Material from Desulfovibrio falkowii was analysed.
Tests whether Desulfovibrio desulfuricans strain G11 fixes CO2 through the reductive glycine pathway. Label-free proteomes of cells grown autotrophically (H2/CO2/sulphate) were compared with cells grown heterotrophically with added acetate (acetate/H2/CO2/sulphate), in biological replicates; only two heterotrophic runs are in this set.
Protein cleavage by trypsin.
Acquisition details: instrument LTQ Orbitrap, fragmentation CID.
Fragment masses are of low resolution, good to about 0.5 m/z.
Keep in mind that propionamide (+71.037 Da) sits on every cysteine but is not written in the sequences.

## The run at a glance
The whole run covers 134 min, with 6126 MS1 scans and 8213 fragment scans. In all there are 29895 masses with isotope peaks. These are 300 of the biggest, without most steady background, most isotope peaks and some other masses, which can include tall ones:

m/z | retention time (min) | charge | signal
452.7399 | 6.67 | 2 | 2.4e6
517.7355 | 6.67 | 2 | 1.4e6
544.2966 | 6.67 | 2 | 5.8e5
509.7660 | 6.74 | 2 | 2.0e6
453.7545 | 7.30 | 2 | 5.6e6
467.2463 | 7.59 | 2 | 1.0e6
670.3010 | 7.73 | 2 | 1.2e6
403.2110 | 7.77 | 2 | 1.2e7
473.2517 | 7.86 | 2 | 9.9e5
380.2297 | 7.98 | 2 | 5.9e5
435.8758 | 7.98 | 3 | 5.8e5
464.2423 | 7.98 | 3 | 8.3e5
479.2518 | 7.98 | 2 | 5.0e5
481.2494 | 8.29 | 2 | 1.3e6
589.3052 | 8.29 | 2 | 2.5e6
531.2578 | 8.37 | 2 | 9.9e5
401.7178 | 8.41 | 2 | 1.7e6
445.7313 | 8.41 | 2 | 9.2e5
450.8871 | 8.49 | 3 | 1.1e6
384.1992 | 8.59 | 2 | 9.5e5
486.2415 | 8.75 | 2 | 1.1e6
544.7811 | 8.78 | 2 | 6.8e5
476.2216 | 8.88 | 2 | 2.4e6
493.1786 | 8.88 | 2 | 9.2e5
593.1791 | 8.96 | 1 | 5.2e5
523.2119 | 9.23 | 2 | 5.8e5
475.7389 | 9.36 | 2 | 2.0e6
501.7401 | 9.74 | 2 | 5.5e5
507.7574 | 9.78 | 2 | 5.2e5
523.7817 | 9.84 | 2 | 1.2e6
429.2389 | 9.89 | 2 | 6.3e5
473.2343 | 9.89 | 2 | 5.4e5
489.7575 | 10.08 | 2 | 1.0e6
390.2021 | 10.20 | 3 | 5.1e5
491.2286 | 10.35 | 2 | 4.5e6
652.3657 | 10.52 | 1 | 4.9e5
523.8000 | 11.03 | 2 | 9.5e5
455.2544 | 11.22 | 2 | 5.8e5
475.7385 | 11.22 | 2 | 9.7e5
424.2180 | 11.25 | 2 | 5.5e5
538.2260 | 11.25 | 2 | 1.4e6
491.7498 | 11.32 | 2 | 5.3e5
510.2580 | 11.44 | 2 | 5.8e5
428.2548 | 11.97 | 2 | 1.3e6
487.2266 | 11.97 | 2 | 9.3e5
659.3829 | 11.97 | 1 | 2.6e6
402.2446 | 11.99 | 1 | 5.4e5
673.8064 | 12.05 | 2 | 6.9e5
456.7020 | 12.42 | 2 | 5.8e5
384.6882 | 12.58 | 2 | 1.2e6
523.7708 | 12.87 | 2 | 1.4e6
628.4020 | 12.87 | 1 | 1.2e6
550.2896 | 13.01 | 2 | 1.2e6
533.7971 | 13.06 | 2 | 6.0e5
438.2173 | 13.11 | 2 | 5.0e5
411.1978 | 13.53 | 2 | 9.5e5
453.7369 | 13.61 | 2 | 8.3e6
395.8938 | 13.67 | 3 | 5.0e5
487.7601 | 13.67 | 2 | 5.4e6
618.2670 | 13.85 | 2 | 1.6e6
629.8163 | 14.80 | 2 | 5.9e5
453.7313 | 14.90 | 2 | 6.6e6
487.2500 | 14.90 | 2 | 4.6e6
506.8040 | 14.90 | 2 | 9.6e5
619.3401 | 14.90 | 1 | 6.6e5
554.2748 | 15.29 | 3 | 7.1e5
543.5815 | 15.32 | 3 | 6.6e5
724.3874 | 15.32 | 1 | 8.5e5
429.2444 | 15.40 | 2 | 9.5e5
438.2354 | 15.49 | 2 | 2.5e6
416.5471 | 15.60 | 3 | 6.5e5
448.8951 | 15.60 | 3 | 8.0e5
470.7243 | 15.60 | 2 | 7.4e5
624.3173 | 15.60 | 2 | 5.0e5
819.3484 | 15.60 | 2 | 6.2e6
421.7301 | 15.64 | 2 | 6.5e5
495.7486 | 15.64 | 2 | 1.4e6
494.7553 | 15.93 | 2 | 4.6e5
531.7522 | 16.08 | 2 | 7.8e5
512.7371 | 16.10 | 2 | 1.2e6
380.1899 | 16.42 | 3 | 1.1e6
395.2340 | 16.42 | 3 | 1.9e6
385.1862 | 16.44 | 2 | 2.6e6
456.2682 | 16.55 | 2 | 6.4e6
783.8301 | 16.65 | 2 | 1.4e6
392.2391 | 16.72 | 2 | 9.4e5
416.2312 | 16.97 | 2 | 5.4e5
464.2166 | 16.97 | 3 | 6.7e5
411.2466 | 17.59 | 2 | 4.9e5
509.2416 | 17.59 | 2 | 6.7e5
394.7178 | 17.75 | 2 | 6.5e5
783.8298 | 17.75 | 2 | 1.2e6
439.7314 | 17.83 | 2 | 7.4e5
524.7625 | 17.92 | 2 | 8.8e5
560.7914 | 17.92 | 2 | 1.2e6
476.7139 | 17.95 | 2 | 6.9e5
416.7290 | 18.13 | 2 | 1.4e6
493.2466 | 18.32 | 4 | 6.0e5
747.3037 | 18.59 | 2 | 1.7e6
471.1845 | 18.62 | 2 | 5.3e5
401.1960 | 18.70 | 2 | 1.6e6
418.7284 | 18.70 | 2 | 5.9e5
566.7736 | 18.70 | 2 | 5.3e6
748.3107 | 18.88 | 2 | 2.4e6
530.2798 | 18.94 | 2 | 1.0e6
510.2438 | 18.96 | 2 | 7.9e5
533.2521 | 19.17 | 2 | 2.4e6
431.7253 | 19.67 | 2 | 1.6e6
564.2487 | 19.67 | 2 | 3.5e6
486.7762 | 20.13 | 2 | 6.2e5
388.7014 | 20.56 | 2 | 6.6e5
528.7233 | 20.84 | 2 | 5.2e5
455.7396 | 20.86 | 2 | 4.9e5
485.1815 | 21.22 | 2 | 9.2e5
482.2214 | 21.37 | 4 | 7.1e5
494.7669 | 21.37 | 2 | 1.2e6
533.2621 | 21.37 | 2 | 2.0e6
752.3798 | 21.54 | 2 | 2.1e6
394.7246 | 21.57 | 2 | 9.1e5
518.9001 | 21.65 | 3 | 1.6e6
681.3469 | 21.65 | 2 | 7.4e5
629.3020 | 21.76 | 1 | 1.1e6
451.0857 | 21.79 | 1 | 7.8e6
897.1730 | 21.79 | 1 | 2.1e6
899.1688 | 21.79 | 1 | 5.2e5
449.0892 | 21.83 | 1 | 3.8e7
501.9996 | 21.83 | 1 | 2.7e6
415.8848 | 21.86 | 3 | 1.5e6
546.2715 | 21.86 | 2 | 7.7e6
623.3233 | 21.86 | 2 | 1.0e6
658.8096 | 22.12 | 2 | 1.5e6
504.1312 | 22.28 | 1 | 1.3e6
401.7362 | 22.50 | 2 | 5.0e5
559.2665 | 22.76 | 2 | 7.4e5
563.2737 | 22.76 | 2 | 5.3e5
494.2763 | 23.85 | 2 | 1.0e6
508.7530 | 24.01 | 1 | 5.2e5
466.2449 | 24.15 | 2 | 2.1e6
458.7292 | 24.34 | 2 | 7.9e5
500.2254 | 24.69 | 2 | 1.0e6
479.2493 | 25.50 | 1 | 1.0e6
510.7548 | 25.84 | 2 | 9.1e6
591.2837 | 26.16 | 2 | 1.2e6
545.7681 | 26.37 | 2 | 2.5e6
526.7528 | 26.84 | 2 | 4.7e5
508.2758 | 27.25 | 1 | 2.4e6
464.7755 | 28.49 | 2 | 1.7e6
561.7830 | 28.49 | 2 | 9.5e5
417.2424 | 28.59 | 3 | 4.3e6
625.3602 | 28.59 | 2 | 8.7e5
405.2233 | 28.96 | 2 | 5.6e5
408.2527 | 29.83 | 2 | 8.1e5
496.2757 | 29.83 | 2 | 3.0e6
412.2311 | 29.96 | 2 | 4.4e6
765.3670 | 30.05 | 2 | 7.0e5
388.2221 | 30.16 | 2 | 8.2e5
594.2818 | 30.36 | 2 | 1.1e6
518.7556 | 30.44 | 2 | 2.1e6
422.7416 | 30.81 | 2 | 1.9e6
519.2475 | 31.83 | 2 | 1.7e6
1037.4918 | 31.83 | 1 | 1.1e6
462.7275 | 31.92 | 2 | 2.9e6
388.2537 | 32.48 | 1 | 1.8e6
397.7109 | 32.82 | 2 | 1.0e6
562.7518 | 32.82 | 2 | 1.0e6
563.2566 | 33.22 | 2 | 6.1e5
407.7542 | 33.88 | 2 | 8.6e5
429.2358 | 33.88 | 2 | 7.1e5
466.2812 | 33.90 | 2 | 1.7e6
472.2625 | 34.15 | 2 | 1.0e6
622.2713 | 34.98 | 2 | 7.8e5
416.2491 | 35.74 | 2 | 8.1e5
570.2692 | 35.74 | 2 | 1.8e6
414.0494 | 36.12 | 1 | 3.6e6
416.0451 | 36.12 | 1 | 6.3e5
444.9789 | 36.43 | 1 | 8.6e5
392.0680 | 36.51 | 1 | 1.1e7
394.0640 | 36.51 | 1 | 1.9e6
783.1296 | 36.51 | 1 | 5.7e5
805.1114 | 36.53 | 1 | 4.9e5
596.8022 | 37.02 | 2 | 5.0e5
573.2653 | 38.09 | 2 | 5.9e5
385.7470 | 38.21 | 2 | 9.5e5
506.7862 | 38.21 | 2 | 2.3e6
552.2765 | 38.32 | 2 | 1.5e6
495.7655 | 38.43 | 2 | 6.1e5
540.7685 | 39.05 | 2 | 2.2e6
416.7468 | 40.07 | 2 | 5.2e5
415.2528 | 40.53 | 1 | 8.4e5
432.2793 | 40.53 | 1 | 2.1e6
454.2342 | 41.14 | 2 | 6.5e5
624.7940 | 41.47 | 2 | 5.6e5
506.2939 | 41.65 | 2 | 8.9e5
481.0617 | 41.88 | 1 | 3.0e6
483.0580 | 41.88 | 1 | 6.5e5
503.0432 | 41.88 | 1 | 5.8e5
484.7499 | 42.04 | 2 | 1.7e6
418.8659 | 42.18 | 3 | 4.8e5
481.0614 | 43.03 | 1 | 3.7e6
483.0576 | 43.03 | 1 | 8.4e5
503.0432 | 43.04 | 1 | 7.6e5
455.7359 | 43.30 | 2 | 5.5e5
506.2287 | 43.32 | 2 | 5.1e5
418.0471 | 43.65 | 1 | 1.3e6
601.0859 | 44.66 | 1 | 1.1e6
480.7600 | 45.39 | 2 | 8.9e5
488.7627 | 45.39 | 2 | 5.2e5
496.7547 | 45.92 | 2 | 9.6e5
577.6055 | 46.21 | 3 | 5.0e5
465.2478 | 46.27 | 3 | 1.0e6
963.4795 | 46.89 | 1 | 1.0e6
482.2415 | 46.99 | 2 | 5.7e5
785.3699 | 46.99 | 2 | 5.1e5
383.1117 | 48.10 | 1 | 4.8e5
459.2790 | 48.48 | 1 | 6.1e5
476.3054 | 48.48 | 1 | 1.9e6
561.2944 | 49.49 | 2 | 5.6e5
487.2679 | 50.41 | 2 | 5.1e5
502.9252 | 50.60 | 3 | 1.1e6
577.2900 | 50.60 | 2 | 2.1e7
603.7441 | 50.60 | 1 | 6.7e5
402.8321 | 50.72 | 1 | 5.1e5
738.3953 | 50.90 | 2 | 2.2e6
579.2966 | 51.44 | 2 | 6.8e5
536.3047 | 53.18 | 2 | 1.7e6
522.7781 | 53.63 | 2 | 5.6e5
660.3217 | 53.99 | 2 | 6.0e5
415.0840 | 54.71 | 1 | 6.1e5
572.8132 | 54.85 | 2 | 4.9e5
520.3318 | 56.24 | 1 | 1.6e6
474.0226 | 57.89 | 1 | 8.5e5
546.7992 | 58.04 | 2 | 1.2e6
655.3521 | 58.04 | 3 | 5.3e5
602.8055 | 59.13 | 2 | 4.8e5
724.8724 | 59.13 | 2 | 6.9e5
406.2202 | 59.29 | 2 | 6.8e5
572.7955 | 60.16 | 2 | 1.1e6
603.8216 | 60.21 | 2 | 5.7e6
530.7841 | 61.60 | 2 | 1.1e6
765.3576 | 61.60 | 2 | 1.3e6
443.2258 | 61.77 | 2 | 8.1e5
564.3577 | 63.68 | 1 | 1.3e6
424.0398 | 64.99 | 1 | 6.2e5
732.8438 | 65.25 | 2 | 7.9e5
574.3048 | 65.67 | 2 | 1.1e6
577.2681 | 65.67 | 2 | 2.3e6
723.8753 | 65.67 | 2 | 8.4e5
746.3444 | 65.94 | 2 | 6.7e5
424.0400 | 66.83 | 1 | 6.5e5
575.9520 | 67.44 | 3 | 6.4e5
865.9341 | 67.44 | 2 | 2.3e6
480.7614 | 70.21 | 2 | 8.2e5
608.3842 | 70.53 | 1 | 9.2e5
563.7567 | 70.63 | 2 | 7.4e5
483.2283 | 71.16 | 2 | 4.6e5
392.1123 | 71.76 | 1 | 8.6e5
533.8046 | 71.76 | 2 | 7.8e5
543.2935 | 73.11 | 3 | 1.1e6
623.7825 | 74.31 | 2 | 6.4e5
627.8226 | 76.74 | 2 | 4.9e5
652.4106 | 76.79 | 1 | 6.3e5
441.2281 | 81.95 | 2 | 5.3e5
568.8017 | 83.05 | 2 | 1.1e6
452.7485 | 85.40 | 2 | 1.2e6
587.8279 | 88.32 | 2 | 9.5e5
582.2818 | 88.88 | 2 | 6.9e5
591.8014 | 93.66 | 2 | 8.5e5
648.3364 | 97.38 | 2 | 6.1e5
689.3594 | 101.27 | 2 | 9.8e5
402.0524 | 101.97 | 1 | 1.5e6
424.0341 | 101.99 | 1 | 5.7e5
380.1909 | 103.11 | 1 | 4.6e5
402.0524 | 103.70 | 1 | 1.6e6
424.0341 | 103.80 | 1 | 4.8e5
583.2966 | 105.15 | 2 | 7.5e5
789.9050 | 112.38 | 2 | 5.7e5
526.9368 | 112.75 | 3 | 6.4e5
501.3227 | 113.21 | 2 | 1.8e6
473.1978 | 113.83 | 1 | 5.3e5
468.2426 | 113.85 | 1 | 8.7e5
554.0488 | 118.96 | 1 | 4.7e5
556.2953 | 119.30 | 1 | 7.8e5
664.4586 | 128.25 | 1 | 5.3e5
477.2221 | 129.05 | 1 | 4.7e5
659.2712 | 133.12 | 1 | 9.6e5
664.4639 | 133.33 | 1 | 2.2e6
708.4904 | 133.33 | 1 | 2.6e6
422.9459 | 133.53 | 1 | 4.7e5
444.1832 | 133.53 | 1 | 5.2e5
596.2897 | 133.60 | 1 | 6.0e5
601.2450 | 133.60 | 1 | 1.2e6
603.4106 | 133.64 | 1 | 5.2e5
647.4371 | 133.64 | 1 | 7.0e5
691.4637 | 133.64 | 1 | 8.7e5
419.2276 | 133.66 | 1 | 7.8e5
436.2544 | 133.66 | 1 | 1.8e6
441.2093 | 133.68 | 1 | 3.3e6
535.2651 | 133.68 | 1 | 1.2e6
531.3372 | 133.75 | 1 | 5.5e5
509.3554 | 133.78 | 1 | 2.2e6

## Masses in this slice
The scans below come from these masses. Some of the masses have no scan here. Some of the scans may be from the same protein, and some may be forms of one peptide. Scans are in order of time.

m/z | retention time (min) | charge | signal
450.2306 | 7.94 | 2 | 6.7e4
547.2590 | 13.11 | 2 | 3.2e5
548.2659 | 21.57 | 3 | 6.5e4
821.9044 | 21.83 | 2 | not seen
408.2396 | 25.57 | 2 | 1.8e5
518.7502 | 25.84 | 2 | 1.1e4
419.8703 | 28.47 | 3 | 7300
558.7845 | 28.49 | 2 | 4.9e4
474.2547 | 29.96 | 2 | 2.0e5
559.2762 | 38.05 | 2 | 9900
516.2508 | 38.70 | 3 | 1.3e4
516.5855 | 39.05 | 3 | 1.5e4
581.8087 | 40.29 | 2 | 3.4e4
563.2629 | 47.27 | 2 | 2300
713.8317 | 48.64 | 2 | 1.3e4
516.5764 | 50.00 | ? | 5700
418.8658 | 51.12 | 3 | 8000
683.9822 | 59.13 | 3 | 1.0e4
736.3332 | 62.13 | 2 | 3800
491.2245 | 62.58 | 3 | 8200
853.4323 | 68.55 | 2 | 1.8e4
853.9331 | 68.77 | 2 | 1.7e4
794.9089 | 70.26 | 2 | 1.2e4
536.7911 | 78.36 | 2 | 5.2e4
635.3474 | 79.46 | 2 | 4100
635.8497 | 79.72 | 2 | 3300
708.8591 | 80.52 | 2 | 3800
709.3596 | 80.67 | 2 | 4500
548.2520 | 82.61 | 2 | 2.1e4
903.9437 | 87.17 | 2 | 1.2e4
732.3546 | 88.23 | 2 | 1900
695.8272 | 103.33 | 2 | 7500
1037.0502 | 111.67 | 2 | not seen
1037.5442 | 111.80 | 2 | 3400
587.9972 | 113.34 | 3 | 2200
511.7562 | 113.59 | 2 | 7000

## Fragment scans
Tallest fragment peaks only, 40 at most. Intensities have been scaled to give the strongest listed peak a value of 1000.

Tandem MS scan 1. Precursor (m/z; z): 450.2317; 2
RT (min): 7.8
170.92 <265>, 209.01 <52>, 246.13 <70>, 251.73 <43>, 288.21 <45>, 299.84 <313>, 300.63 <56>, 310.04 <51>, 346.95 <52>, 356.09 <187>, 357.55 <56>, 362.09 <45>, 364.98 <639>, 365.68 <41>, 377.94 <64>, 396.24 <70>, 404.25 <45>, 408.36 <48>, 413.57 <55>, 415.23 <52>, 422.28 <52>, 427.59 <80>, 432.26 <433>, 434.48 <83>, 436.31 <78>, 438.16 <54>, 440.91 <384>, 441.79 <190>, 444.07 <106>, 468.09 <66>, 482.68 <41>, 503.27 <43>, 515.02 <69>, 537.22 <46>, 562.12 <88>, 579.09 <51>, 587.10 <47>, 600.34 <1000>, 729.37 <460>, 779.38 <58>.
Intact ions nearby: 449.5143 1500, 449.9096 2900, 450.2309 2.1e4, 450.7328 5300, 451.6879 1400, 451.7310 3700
Annotated peaks:
246.13,y2
432.26,y4
503.27,y5
600.34,y6
729.37,y7
364.98,y7(2+)
170.92,b2
468.09,b5
356.09,y7-18(2+)
440.91,precursor-18(2+)
First choice: AVEPAGEAR, firm, 99%
Protein: Formate dehydrogenase-N subunit alpha (fdnG, A0ABQ0EAL2)

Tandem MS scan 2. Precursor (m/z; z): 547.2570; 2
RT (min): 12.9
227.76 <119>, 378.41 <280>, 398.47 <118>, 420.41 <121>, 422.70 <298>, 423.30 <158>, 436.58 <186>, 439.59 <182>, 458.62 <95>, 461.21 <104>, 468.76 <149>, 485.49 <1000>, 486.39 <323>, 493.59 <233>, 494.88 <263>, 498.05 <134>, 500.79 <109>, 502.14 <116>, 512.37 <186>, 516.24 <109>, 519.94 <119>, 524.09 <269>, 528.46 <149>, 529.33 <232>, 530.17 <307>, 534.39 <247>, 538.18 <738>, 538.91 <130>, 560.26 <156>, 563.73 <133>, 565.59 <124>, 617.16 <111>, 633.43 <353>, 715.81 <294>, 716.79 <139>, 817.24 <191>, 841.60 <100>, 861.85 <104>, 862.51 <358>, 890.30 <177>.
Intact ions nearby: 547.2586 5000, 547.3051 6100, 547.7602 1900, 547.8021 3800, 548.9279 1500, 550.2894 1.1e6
Annotated peaks:
378.41,y3
534.39,y5
633.43,y6
862.51,y8
461.21,b4
560.26,b5
617.16,b6
890.30,b8
538.18,precursor-18(2+)
First choice: GCTQVGVCGK, firm, 99%
Protein: Hydroxylamine reductase (hcp, A0ABQ0E562)

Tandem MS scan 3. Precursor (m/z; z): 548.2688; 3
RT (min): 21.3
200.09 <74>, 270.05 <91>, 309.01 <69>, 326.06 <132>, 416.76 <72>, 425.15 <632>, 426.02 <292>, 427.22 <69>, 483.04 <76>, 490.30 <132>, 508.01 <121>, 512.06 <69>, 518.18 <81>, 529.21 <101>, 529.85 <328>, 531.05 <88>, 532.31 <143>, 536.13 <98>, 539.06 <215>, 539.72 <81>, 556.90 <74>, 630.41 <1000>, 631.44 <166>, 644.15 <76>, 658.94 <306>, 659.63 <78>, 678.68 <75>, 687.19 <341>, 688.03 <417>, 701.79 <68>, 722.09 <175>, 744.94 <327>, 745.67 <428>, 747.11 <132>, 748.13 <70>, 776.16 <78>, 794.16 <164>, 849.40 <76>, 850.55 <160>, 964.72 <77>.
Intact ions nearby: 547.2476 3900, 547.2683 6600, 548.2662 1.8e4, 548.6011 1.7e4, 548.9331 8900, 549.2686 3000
Annotated peaks:
849.40,y7
425.15,y7(2+)
483.04,y8(2+)
532.31,y9(2+)
630.41,y11(2+)
658.94,y12(2+)
687.19,y13(2+)
744.94,y14(2+)
270.05,b3
309.01,b4-18
First choice: GPDGGPVVDPTHQNPR, firm, 99%
Protein: Formate dehydrogenase-N subunit alpha (fdnG, A0ABQ0EAL2)

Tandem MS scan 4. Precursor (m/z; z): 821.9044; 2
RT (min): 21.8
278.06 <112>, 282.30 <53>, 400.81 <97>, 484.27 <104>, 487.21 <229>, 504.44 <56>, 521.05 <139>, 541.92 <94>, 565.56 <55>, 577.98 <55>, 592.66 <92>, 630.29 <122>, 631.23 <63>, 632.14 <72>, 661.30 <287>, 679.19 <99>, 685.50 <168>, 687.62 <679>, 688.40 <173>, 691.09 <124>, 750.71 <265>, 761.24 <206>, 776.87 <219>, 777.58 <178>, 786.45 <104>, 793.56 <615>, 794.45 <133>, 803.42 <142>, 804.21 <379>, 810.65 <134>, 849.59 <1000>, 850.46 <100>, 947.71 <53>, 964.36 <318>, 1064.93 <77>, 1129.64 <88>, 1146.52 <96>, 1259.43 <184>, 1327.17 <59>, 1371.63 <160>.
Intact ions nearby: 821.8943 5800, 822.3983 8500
Same neutral mass as scan 3, in a different charge state and at about the same time. Shared peaks include scan 3's y7, y11(2+) and y13(2+).
Annotated peaks:
849.59,y7
964.36,y8
1259.43,y11
630.29,y11(2+)
687.62,y13(2+)
793.56,y15(2+)
679.19,b8
1129.64,b12
565.56,b12(2+)
1371.63,b14
661.30,b8-18
850.46,y7+i
First choice: GPDGGPVVDPTHQNPR, good, 90%
Protein: Formate dehydrogenase-N subunit alpha (fdnG, A0ABQ0EAL2)

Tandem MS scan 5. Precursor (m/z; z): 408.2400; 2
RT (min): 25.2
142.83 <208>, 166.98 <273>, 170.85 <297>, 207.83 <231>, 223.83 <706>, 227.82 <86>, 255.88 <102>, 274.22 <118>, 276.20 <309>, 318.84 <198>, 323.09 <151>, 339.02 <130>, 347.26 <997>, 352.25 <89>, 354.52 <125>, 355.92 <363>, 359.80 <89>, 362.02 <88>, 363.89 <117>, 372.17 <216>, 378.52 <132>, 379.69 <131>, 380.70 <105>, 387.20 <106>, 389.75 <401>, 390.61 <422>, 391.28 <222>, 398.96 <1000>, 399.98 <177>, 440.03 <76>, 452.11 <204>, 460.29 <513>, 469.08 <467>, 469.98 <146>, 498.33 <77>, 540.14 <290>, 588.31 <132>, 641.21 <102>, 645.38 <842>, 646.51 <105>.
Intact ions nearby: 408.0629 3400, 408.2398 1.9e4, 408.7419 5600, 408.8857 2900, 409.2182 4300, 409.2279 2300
Annotated peaks:
276.20,y2
347.26,y3
460.29,y4
588.31,y5
645.38,y6
355.92,b4
469.08,b5
540.14,b6
641.21,b7
398.96,precursor-18(2+)
469.98,b5+i
646.51,y6+i
First choice: GLGQIATR, firm, 99%
Protein: Hydroxylamine reductase (hcp, A0ABQ0E562)

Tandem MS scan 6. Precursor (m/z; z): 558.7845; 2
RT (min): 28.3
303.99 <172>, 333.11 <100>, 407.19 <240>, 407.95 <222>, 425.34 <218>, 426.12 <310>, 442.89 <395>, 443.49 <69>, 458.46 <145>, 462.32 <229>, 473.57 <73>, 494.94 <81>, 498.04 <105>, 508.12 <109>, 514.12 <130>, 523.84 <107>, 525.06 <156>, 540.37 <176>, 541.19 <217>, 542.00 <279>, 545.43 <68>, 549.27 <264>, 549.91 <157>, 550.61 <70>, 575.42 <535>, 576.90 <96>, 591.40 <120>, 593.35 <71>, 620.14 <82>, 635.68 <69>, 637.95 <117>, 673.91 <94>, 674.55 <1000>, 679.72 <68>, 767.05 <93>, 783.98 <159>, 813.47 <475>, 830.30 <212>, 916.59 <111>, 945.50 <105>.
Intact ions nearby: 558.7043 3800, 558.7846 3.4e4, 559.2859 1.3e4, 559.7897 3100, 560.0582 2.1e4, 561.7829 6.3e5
Annotated peaks:
333.11,y3
462.32,y4
575.42,y5
674.55,y6
830.30,y8
945.50,y9
473.57,y9(2+)
442.89,b5
542.00,b6
525.06,b6-17
549.91,precursor-18(2+)
First choice: NGDGVVLESAR, firm, 99%
Protein: Formate dehydrogenase-N subunit alpha (fdnG, A0ABQ0EAL2)

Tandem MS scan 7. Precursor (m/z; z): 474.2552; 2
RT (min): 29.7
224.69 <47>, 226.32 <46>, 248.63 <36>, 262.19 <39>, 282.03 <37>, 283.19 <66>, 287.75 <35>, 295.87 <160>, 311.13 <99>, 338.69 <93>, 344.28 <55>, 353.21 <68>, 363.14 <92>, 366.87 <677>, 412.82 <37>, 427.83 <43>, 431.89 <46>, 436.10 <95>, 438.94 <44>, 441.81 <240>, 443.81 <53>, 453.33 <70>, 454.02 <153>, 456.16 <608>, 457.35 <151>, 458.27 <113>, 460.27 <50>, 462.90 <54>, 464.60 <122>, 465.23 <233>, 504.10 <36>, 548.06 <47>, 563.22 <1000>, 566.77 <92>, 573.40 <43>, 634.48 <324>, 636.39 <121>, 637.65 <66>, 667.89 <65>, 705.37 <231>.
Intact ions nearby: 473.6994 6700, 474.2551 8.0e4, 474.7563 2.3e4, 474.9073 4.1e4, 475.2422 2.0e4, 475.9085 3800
Annotated peaks:
262.19,y2
363.14,y3
563.22,y5
634.48,y6
705.37,y7
353.21,y7(2+)
465.23,precursor-18(2+)
First choice: ELAASLTDK, firm, 99%
Protein: Hydroxylamine reductase (hcp, A0ABQ0E562)

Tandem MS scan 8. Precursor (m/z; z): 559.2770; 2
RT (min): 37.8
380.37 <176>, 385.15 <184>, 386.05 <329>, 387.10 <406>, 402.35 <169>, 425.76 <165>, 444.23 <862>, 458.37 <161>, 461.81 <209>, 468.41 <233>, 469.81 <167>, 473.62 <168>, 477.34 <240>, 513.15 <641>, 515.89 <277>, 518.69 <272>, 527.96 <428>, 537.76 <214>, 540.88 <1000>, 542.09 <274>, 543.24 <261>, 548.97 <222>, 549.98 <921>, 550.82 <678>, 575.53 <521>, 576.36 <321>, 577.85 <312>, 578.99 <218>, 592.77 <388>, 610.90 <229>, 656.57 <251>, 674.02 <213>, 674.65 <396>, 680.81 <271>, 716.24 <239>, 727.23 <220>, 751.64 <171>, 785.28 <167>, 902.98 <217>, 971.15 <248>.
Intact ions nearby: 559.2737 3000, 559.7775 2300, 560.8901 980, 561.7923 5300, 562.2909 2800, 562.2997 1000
Compared with scan 6, this peptide measures about 0.99 Da heavier. The peaks in common include that scan's y5, y6 and y9(2+).
Annotated peaks:
575.53,y5
674.65,y6
473.62,y9(2+)
444.23,b5
656.57,b7
First choice: N[+0.9840]GDGVVLESAR, good, 95%
Protein: Formate dehydrogenase-N subunit alpha (fdnG, A0ABQ0EAL2)

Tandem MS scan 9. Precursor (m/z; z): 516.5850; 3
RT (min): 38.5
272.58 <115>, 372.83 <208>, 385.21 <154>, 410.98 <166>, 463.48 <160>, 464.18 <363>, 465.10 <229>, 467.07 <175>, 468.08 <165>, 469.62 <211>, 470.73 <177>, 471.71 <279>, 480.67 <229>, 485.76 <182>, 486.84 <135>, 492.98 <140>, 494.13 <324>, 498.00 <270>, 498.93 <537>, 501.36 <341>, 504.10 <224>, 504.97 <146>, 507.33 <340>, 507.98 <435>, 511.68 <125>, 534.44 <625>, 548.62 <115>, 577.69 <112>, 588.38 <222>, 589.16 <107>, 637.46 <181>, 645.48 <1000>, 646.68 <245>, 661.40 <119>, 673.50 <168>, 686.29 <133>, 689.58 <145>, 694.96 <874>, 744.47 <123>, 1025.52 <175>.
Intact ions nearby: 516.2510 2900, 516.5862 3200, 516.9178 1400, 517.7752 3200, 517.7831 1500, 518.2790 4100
Annotated peaks:
744.47,y6
372.83,y6(2+)
645.48,y11(2+)
694.96,y12(2+)
504.10,b5
First choice: ASVDMNGKPFNPNR as its M+1 isotope, speculative, 30%; alternatively ASVDMN[+0.9840]GKPFNPNR, speculative, 25%
Deamidation and a 13C precursor both add about 1 Da.
Protein: Formate dehydrogenase-N subunit alpha (fdnG, A0ABQ0EAL2), if the peptide is right

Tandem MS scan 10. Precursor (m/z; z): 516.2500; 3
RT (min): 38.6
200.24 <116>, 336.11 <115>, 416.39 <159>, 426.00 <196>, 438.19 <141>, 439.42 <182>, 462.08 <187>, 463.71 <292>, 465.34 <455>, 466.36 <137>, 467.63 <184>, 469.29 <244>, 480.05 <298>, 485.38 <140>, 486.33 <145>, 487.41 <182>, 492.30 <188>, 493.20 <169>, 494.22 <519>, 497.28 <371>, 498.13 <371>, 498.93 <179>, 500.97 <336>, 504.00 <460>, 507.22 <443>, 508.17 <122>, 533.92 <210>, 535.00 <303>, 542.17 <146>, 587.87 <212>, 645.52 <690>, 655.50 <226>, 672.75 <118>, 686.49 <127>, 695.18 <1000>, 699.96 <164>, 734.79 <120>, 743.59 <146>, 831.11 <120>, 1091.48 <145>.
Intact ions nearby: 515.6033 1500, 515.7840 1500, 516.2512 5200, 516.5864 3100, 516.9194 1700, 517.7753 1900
Annotated peaks:
465.34,y8(2+)
587.87,y10(2+)
645.52,y11(2+)
695.18,y12(2+)
463.71,y12(3+)
504.00,b5
486.33,b5-18
First choice: ASVDMNGKPFNPNR, good, 90%
Protein: Formate dehydrogenase-N subunit alpha (fdnG, A0ABQ0EAL2)

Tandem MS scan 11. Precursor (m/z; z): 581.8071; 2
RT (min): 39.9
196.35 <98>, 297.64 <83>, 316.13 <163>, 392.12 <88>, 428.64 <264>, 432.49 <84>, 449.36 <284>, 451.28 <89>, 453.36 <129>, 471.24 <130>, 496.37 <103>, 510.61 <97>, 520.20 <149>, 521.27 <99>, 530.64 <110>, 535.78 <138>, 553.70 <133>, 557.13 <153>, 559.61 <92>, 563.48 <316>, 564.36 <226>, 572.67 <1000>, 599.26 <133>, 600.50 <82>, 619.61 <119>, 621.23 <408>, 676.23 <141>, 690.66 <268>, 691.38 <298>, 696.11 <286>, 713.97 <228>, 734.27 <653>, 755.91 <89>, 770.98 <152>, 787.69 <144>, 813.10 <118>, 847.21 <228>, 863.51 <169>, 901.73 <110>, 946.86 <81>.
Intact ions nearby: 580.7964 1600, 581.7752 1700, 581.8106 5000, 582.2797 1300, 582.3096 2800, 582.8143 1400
Annotated peaks:
392.12,y3
449.36,y4
520.20,y5
621.23,y6
734.27,y7
847.21,y8
316.13,b3
572.67,precursor-18(2+)
First choice: DTVILTAGCAK, firm, 99%
Protein: Hydroxylamine reductase (hcp, A0ABQ0E562)

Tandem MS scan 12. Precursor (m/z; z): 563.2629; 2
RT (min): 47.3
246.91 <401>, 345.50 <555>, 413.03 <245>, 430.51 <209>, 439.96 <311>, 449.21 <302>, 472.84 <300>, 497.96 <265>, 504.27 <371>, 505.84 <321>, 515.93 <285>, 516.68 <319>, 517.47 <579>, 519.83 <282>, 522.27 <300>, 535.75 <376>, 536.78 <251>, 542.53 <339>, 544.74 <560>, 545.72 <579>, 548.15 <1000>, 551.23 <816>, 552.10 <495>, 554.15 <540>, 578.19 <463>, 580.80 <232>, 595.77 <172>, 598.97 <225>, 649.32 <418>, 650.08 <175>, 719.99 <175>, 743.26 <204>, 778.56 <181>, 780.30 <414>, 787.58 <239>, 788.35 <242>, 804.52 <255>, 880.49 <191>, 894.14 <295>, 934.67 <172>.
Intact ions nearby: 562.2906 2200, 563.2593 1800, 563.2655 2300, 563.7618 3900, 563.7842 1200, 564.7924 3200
Annotated peaks:
578.19,y5
649.32,y6
780.30,y7
439.96,y8(2+)
246.91,b2
548.15,b5
894.14,b8
554.15,precursor-18(2+)
First choice: FVVMAGCDGR, firm, 99%
Protein: Hydroxylamine reductase (hcp, A0ABQ0E562)

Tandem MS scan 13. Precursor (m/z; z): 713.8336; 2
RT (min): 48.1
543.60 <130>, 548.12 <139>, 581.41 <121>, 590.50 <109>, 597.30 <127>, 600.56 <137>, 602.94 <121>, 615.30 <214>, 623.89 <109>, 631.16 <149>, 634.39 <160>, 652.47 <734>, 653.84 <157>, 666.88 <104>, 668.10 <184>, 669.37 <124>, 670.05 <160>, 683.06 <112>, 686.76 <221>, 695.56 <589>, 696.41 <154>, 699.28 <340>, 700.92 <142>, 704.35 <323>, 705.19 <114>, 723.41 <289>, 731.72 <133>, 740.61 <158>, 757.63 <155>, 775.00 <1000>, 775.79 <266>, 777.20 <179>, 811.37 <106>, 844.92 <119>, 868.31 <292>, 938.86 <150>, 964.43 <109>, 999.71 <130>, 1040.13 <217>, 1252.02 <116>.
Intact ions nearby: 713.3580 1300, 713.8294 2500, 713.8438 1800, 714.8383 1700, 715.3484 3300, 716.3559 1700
Annotated peaks:
652.47,y6
723.41,y7
964.43,y9
704.35,b6
634.39,y6-18
First choice: TDMDQIAPPADPR, good, 90%
Protein: Formate dehydrogenase-N subunit alpha (fdnG, A0ABQ0EAL2)

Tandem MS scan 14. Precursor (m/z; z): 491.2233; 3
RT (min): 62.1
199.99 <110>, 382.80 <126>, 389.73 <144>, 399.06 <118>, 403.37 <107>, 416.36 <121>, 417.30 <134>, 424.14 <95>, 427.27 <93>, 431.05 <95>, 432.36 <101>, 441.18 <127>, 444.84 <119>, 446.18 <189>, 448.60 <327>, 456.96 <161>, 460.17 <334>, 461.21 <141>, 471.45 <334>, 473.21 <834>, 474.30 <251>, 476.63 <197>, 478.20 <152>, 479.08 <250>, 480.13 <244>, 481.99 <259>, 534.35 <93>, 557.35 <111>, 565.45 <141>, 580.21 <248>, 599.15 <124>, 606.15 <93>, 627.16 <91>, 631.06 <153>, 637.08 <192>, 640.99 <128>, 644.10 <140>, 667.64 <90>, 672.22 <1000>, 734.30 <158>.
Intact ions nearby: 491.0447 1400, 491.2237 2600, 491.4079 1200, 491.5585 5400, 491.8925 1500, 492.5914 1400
Annotated peaks:
427.27,y3
389.73,y6(2+)
580.21,y9(2+)
637.08,y10(2+)
672.22,y11(2+)
448.60,y11(3+)
199.99,b3
First choice: GAALYSMYTSDHR, good, 95%
Protein: Formate dehydrogenase-N subunit alpha (fdnG, A0ABQ0EAL2)

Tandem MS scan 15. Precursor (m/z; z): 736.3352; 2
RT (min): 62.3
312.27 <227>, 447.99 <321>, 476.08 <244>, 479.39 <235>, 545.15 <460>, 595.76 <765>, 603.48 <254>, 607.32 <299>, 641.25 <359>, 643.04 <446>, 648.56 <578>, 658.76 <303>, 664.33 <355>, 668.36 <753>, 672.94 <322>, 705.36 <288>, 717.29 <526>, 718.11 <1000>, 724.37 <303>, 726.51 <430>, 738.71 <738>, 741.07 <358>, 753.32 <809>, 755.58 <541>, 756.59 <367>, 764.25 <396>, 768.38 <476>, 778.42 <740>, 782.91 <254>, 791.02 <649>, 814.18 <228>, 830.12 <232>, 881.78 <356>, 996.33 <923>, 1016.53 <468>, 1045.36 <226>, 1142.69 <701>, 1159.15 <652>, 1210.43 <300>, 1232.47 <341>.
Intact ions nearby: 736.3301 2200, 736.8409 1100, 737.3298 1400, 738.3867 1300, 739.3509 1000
Annotated peaks:
312.27,y2
778.42,y6
996.33,y8
1159.15,y9
476.08,b5
1045.36,b10
First choice: GAALYSMYTSDHR, good, 90%
Protein: Formate dehydrogenase-N subunit alpha (fdnG, A0ABQ0EAL2)

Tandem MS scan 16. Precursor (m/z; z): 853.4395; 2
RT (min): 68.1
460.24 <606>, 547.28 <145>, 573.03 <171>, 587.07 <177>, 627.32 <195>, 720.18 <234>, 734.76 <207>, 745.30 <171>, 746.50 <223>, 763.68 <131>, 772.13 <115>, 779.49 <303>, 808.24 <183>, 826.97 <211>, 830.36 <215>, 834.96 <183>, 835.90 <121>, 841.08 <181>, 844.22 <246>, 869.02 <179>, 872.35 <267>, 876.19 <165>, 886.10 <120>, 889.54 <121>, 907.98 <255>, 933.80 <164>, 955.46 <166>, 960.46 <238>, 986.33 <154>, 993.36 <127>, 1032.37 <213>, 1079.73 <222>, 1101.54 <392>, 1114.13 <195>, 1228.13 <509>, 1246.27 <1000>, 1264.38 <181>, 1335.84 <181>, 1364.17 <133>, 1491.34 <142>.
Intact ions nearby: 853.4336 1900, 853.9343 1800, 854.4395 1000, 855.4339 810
Annotated peaks:
460.24,y4
573.03,y5
889.54,y8
986.33,y9
1101.54,y10
1264.38,y11
746.50,y14(2+)
720.18,b7
1032.37,b10
1246.27,b12
872.35,y8-17
587.07,b6-18
844.22,precursor-18(2+)
First choice: LTVGAYDPNTTIPESK, firm, 99%
Protein: Formate dehydrogenase-N subunit alpha (fdnG, A0ABQ0EAL2)

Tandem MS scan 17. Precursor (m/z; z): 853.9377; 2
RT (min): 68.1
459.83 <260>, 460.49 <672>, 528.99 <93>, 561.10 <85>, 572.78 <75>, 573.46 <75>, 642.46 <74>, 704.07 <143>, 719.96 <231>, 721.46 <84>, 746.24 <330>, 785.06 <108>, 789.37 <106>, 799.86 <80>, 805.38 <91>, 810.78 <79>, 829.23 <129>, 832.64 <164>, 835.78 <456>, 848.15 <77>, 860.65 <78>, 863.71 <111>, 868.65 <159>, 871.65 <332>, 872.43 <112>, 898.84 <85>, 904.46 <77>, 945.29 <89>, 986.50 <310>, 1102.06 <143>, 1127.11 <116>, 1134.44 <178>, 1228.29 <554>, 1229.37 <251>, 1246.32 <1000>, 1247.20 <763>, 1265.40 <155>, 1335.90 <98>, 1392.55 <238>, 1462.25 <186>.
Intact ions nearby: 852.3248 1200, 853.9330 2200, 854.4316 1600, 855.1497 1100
Annotated peaks:
459.83,y4
986.50,y9
1392.55,y13
746.24,y14(2+)
719.96,b7
1246.32,b12
1228.29,b12-18
1247.20,b12+i
First choice: LTVGAYDPNTTIPESK as its M+1 isotope, good, 90%
Protein: Formate dehydrogenase-N subunit alpha (fdnG, A0ABQ0EAL2)

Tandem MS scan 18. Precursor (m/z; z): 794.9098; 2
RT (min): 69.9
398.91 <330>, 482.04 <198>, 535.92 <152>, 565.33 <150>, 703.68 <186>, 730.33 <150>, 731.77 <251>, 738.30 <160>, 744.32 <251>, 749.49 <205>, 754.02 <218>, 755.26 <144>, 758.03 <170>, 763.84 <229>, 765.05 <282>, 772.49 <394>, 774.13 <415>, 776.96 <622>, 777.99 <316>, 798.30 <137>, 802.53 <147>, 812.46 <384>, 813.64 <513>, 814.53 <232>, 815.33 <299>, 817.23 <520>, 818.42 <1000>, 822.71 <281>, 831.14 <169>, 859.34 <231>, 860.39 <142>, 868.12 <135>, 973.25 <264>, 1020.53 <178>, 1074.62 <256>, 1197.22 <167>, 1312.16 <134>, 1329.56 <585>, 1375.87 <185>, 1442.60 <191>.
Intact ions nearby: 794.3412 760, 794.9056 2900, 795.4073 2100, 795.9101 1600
Annotated peaks:
730.33,y6
817.23,y7
973.25,y9
1074.62,y10
1375.87,y13
738.30,y14(2+)
772.49,b8
859.34,b9
1329.56,b13
1442.60,b14
744.32,a8
860.39,b9+i
First choice: NVSDVTGVSQDNLLK, firm, 99%
Protein: Formate dehydrogenase-N subunit alpha (fdnG, A0ABQ0EAL2)

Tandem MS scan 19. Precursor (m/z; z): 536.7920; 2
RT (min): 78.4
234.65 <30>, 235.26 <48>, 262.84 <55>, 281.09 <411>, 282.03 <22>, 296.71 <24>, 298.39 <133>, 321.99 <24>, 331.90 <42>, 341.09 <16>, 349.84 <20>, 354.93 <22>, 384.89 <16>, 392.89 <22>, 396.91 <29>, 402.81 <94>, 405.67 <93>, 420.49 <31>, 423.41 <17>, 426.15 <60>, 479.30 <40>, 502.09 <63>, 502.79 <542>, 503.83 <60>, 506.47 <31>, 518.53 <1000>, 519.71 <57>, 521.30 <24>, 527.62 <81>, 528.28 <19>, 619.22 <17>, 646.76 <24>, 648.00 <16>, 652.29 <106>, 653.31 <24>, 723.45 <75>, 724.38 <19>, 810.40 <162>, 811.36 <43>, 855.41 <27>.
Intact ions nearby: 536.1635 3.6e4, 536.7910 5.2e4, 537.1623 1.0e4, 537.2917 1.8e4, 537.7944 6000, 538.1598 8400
Annotated peaks:
426.15,y4
652.29,y6
723.45,y7
810.40,y8
405.67,y8(2+)
479.30,y9(2+)
262.84,b2
855.41,b8
521.30,y5-18
331.90,b3-18
321.99,a3
527.62,precursor-18(2+)
653.31,y6+i
724.38,y7+i
811.36,y8+i
First choice: DFSAIIAHAK, firm, 99%
Protein: Hydroxylamine reductase (hcp, A0ABQ0E562)

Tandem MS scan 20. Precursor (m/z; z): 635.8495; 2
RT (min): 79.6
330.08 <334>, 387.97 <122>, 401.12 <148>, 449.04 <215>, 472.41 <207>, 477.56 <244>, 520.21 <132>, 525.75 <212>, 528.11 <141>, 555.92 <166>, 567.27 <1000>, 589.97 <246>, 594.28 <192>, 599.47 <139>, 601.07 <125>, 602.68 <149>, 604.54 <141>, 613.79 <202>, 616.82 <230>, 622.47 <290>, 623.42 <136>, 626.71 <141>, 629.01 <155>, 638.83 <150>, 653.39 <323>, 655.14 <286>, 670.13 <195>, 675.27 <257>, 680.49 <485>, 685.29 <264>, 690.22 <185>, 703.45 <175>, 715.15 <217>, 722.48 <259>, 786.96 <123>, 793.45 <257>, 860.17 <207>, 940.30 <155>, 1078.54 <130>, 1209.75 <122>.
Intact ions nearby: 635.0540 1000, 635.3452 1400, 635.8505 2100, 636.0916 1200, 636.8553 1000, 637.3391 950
Annotated peaks:
567.27,y5
680.49,y6
793.45,y7
520.21,y9(2+)
330.08,b3
703.45,b6
685.29,b6-18
940.30,y8 or b9-18
First choice: TEVFLLPSAHR as its M+1 isotope, firm, 99%
Protein: Formate dehydrogenase-N subunit alpha (fdnG, A0ABQ0EAL2)

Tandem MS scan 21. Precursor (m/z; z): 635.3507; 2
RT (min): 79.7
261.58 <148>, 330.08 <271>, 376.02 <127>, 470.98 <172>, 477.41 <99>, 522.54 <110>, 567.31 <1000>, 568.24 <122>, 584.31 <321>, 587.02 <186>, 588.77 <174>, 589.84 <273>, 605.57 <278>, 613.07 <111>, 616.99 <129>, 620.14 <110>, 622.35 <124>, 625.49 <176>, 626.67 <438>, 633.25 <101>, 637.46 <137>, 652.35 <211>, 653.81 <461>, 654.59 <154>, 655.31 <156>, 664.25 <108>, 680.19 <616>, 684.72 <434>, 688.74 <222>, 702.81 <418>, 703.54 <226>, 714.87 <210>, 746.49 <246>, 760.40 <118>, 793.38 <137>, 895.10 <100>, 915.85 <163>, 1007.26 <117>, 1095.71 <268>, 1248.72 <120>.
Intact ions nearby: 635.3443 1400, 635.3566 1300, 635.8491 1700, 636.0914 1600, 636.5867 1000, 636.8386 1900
Annotated peaks:
567.31,y5
680.19,y6
793.38,y7
470.98,y8(2+)
330.08,b3
477.41,b4
703.54,b6
1095.71,b10
626.67,precursor-18(2+)
568.24,y5+i
First choice: TEVFLLPSAHR, firm, 99%
Protein: Formate dehydrogenase-N subunit alpha (fdnG, A0ABQ0EAL2)

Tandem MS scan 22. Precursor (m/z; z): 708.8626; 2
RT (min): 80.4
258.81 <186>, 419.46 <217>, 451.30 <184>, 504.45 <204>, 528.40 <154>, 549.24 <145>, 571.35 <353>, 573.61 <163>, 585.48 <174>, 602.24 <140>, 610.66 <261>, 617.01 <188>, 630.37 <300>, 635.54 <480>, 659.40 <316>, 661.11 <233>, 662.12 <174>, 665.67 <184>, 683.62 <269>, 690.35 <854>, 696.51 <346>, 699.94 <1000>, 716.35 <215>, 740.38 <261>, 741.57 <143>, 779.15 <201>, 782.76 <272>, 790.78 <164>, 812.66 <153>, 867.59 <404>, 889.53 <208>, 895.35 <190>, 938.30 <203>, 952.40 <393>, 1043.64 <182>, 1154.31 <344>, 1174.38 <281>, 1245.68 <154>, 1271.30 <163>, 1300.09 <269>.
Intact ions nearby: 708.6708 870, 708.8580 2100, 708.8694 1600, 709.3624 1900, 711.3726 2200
Annotated peaks:
895.35,y8
952.40,y9
1154.31,y11
659.40,y12(2+)
635.54,b6
938.30,b9
716.35,b7-18
699.94,precursor-18(2+)
First choice: VYTTGIVGFTGCK, firm, 99%
Protein: Hydroxylamine reductase (hcp, A0ABQ0E562)

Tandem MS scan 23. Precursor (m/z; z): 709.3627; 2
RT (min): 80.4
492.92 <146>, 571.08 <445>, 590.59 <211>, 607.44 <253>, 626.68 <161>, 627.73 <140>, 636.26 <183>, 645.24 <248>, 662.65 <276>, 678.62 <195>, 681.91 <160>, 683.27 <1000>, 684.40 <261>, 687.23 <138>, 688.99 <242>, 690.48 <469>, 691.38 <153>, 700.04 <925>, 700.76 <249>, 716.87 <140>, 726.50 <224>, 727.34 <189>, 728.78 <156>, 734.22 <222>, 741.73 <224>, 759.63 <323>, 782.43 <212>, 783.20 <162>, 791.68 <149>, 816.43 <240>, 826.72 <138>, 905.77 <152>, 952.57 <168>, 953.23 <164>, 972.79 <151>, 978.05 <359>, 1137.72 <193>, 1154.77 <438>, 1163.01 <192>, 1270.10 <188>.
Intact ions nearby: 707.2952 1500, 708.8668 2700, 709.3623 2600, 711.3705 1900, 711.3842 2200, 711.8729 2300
Annotated peaks:
683.27,y6
782.43,y7
952.57,y9
1154.77,y11
734.22,b7
700.04,precursor-18(2+)
684.40,y6+i
First choice: VYTTGIVGFTGCK as its M+1 isotope, tentative, 60%
Protein: Hydroxylamine reductase (hcp, A0ABQ0E562), if the peptide is right

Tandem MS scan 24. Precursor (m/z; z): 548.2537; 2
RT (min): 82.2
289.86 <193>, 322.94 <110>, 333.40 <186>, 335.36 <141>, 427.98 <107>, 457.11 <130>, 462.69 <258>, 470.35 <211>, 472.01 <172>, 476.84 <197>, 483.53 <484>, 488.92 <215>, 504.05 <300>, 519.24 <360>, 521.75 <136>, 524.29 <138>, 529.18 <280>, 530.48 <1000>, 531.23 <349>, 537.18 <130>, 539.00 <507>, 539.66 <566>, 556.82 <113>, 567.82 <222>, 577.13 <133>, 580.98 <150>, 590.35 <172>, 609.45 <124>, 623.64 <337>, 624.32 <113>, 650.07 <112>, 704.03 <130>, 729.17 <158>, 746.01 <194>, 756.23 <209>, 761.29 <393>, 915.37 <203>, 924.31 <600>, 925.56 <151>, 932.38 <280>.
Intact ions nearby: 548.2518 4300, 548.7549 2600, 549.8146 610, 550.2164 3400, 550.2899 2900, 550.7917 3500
Annotated peaks:
333.40,y2
519.24,y3
590.35,y4
761.29,y6
924.31,y7
462.69,y7(2+)
335.36,b3
577.13,b6
932.38,b8-17
539.66,precursor-18(2+)
First choice: GNYGNAWWK, firm, 99%
Protein: Hydroxylamine reductase (hcp, A0ABQ0E562)

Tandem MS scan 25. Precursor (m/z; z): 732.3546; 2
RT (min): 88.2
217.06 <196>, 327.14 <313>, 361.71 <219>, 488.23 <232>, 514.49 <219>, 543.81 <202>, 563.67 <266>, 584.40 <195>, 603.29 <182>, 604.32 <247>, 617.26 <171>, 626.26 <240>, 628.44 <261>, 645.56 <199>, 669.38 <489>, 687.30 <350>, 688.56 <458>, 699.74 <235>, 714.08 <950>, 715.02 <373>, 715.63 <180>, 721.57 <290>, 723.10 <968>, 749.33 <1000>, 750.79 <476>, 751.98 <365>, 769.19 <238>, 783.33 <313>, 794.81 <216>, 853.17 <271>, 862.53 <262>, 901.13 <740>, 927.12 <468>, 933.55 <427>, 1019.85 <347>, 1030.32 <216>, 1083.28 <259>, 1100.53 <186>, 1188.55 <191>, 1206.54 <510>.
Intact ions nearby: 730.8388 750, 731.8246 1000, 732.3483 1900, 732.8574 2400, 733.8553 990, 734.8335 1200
Annotated peaks:
749.33,y6
862.53,y7
933.55,y8
1206.54,y11
1030.32,b10
1188.55,b12
327.14,b4-18
584.40,b7-18
723.10,precursor-18(2+)
First choice: SGLSDAALWEASEK, firm, 99%
Protein: Hydroxylamine reductase (hcp, A0ABQ0E562)

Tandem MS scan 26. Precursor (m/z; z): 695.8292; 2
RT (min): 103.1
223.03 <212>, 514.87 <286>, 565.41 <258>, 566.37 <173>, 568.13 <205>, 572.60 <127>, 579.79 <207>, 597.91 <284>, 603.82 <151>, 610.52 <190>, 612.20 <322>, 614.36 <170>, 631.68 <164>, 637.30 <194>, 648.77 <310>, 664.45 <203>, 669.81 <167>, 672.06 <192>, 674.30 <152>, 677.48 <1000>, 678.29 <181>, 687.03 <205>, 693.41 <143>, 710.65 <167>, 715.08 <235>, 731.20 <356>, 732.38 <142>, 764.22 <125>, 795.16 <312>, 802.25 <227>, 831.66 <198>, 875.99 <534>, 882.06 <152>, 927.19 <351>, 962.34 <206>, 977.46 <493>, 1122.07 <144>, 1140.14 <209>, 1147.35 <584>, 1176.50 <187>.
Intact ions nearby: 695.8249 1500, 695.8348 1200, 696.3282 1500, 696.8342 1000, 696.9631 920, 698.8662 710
Annotated peaks:
614.36,y6
875.99,y8
977.46,y9
1140.14,y10
514.87,b4
1147.35,b10
612.20,b5-18
223.03,a2
First choice: SYYTDFAEGLPK, good, 90%
Protein: Hydroxylamine reductase (hcp, A0ABQ0E562)

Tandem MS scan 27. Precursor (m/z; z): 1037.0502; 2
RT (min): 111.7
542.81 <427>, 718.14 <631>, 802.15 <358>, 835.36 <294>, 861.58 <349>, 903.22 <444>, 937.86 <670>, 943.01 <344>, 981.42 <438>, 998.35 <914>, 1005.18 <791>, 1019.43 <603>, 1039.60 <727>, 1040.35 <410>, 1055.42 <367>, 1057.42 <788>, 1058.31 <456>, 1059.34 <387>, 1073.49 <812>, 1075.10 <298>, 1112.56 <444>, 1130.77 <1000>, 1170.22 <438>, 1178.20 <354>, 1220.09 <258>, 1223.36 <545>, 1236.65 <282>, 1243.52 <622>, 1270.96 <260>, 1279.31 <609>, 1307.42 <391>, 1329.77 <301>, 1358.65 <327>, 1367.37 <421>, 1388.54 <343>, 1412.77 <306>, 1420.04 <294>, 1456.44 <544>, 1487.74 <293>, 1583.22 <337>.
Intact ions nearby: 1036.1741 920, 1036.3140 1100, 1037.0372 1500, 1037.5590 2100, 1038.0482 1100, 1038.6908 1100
Annotated peaks:
802.15,y7
903.22,y8
1073.49,y10
1243.52,y12
1057.42,b10
1358.65,b13
1487.74,y14-17
1058.31,b10+i
First choice: VLVEQFNIGGITSPQDDLK, good, 90%
Protein: Hydroxylamine reductase (hcp, A0ABQ0E562)

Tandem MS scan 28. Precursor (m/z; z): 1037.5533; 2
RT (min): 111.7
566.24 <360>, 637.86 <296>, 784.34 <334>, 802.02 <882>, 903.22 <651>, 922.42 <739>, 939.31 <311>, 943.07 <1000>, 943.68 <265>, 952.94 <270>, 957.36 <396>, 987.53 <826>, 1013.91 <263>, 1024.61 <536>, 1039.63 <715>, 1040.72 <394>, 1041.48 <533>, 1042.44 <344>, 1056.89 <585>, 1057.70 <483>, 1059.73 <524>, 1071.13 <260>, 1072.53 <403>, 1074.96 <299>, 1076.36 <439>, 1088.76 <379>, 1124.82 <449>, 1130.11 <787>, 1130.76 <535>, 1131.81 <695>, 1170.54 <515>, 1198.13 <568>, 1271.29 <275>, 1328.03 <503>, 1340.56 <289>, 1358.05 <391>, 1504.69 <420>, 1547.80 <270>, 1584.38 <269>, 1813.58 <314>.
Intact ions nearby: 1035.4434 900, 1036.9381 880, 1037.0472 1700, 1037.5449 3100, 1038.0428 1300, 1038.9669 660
Annotated peaks:
903.22,y8
1130.76,y11
566.24,y11(2+)
1504.69,y14
987.53,y18(2+)
943.68,b8
1170.54,b11
1340.56,b13-18 or y13-17
First choice: VLVEQFNIGGITSPQDDLK as its M+1 isotope, good, 90%
Protein: Hydroxylamine reductase (hcp, A0ABQ0E562)

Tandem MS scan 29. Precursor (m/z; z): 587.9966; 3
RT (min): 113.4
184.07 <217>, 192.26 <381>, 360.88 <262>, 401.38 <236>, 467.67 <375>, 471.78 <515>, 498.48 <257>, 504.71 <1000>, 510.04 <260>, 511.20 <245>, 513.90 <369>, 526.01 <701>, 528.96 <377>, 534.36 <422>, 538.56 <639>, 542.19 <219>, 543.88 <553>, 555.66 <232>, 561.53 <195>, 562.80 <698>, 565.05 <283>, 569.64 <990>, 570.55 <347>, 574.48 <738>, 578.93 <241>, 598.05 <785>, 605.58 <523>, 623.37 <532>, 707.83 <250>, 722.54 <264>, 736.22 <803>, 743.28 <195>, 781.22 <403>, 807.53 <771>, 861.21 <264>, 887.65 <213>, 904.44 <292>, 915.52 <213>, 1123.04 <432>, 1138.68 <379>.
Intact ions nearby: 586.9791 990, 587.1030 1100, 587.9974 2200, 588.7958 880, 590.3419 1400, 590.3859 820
Annotated peaks:
623.37,y5
736.22,y6
807.53,y7
526.01,y9(2+)
1138.68,b11
569.64,b11(2+)
707.83,b13(2+)
904.44,y8-18
First choice: KPETAALQDALIYVTK as its M+1 isotope, good, 90%
Protein: Hydroxylamine reductase (hcp, A0ABQ0E562)

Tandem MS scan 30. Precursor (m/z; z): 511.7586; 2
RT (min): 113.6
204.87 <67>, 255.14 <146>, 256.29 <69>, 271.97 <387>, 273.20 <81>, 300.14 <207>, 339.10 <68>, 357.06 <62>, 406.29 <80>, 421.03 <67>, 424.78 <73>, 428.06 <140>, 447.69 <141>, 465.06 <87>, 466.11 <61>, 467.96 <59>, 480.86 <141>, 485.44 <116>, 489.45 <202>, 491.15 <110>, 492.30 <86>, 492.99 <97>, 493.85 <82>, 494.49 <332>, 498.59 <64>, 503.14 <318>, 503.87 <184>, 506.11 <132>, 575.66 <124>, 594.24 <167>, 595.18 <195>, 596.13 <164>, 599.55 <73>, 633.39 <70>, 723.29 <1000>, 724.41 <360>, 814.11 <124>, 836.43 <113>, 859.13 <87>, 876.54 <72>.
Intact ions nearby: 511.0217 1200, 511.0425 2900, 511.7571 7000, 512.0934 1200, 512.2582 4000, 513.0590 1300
Annotated peaks:
595.18,y4
723.29,y5
836.43,y6
300.14,b2
428.06,b3
876.54,b6
271.97,a2
503.14,precursor-18(2+)
724.41,y5+i
First choice: WLQWFDK, good, 95%
Protein: Formate dehydrogenase-N subunit alpha (fdnG, A0ABQ0EAL2)

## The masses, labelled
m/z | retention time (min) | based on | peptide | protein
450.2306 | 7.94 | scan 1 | AVEPAGEAR | fdnG
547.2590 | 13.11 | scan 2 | GCTQVGVCGK | hcp
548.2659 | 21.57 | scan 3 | GPDGGPVVDPTHQNPR | fdnG
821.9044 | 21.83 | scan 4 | GPDGGPVVDPTHQNPR | fdnG
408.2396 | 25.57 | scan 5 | GLGQIATR | hcp
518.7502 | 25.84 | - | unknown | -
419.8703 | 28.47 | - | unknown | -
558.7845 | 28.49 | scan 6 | NGDGVVLESAR | fdnG
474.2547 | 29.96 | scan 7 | ELAASLTDK | hcp
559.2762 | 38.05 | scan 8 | N[+0.9840]GDGVVLESAR | fdnG
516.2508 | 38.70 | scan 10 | ASVDMNGKPFNPNR | fdnG
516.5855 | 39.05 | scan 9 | ASVDMNGKPFNPNR as its M+1 isotope (only a guess) | fdnG, if the peptide is right
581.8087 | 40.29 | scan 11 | DTVILTAGCAK | hcp
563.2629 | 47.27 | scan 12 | FVVMAGCDGR | hcp
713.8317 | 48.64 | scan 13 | TDMDQIAPPADPR | fdnG
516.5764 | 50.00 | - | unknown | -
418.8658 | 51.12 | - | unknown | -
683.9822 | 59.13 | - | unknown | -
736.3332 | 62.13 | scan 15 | GAALYSMYTSDHR | fdnG
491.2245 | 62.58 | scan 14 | GAALYSMYTSDHR | fdnG
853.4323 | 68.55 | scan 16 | LTVGAYDPNTTIPESK | fdnG
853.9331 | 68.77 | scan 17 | LTVGAYDPNTTIPESK as its M+1 isotope | fdnG
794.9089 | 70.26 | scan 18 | NVSDVTGVSQDNLLK | fdnG
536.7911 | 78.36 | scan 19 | DFSAIIAHAK | hcp
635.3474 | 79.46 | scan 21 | TEVFLLPSAHR | fdnG
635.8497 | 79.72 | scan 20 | TEVFLLPSAHR as its M+1 isotope | fdnG
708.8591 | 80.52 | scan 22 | VYTTGIVGFTGCK | hcp
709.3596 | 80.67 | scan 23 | VYTTGIVGFTGCK as its M+1 isotope (uncertain) | hcp, if the peptide is right
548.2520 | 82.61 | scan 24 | GNYGNAWWK | hcp
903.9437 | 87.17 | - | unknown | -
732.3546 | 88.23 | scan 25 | SGLSDAALWEASEK | hcp
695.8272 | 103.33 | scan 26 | SYYTDFAEGLPK | hcp
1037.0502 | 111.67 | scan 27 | VLVEQFNIGGITSPQDDLK | hcp
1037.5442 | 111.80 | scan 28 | VLVEQFNIGGITSPQDDLK as its M+1 isotope | hcp
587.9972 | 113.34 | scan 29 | KPETAALQDALIYVTK as its M+1 isotope | hcp
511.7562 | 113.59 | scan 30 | WLQWFDK | fdnG

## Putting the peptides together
- Scans 1, 3, 4, 6, 8, 10, 13, 14, 15, 16, 17, 18, 20, 21 and 30: 10 peptides of Formate dehydrogenase-N subunit alpha (fdnG, A0ABQ0EAL2). These scans cover residues 88-100, 335-350, 367-381, 599-609, 622-637, 770-783, 864-876, 925-935 and 981-996 of its 1012 residues. Scan 9 may belong here too.
- Scans 2, 5, 7, 11, 12, 19, 22, 24, 25, 26, 27, 28 and 29: 12 peptides of Hydroxylamine reductase (hcp, A0ABQ0E562). These scans cover residues 18-51, 98-120, 283-291, 321-333, 344-353, 394-403, 408-430 and 523-541 of its 545 residues. Scan 23 may belong here too.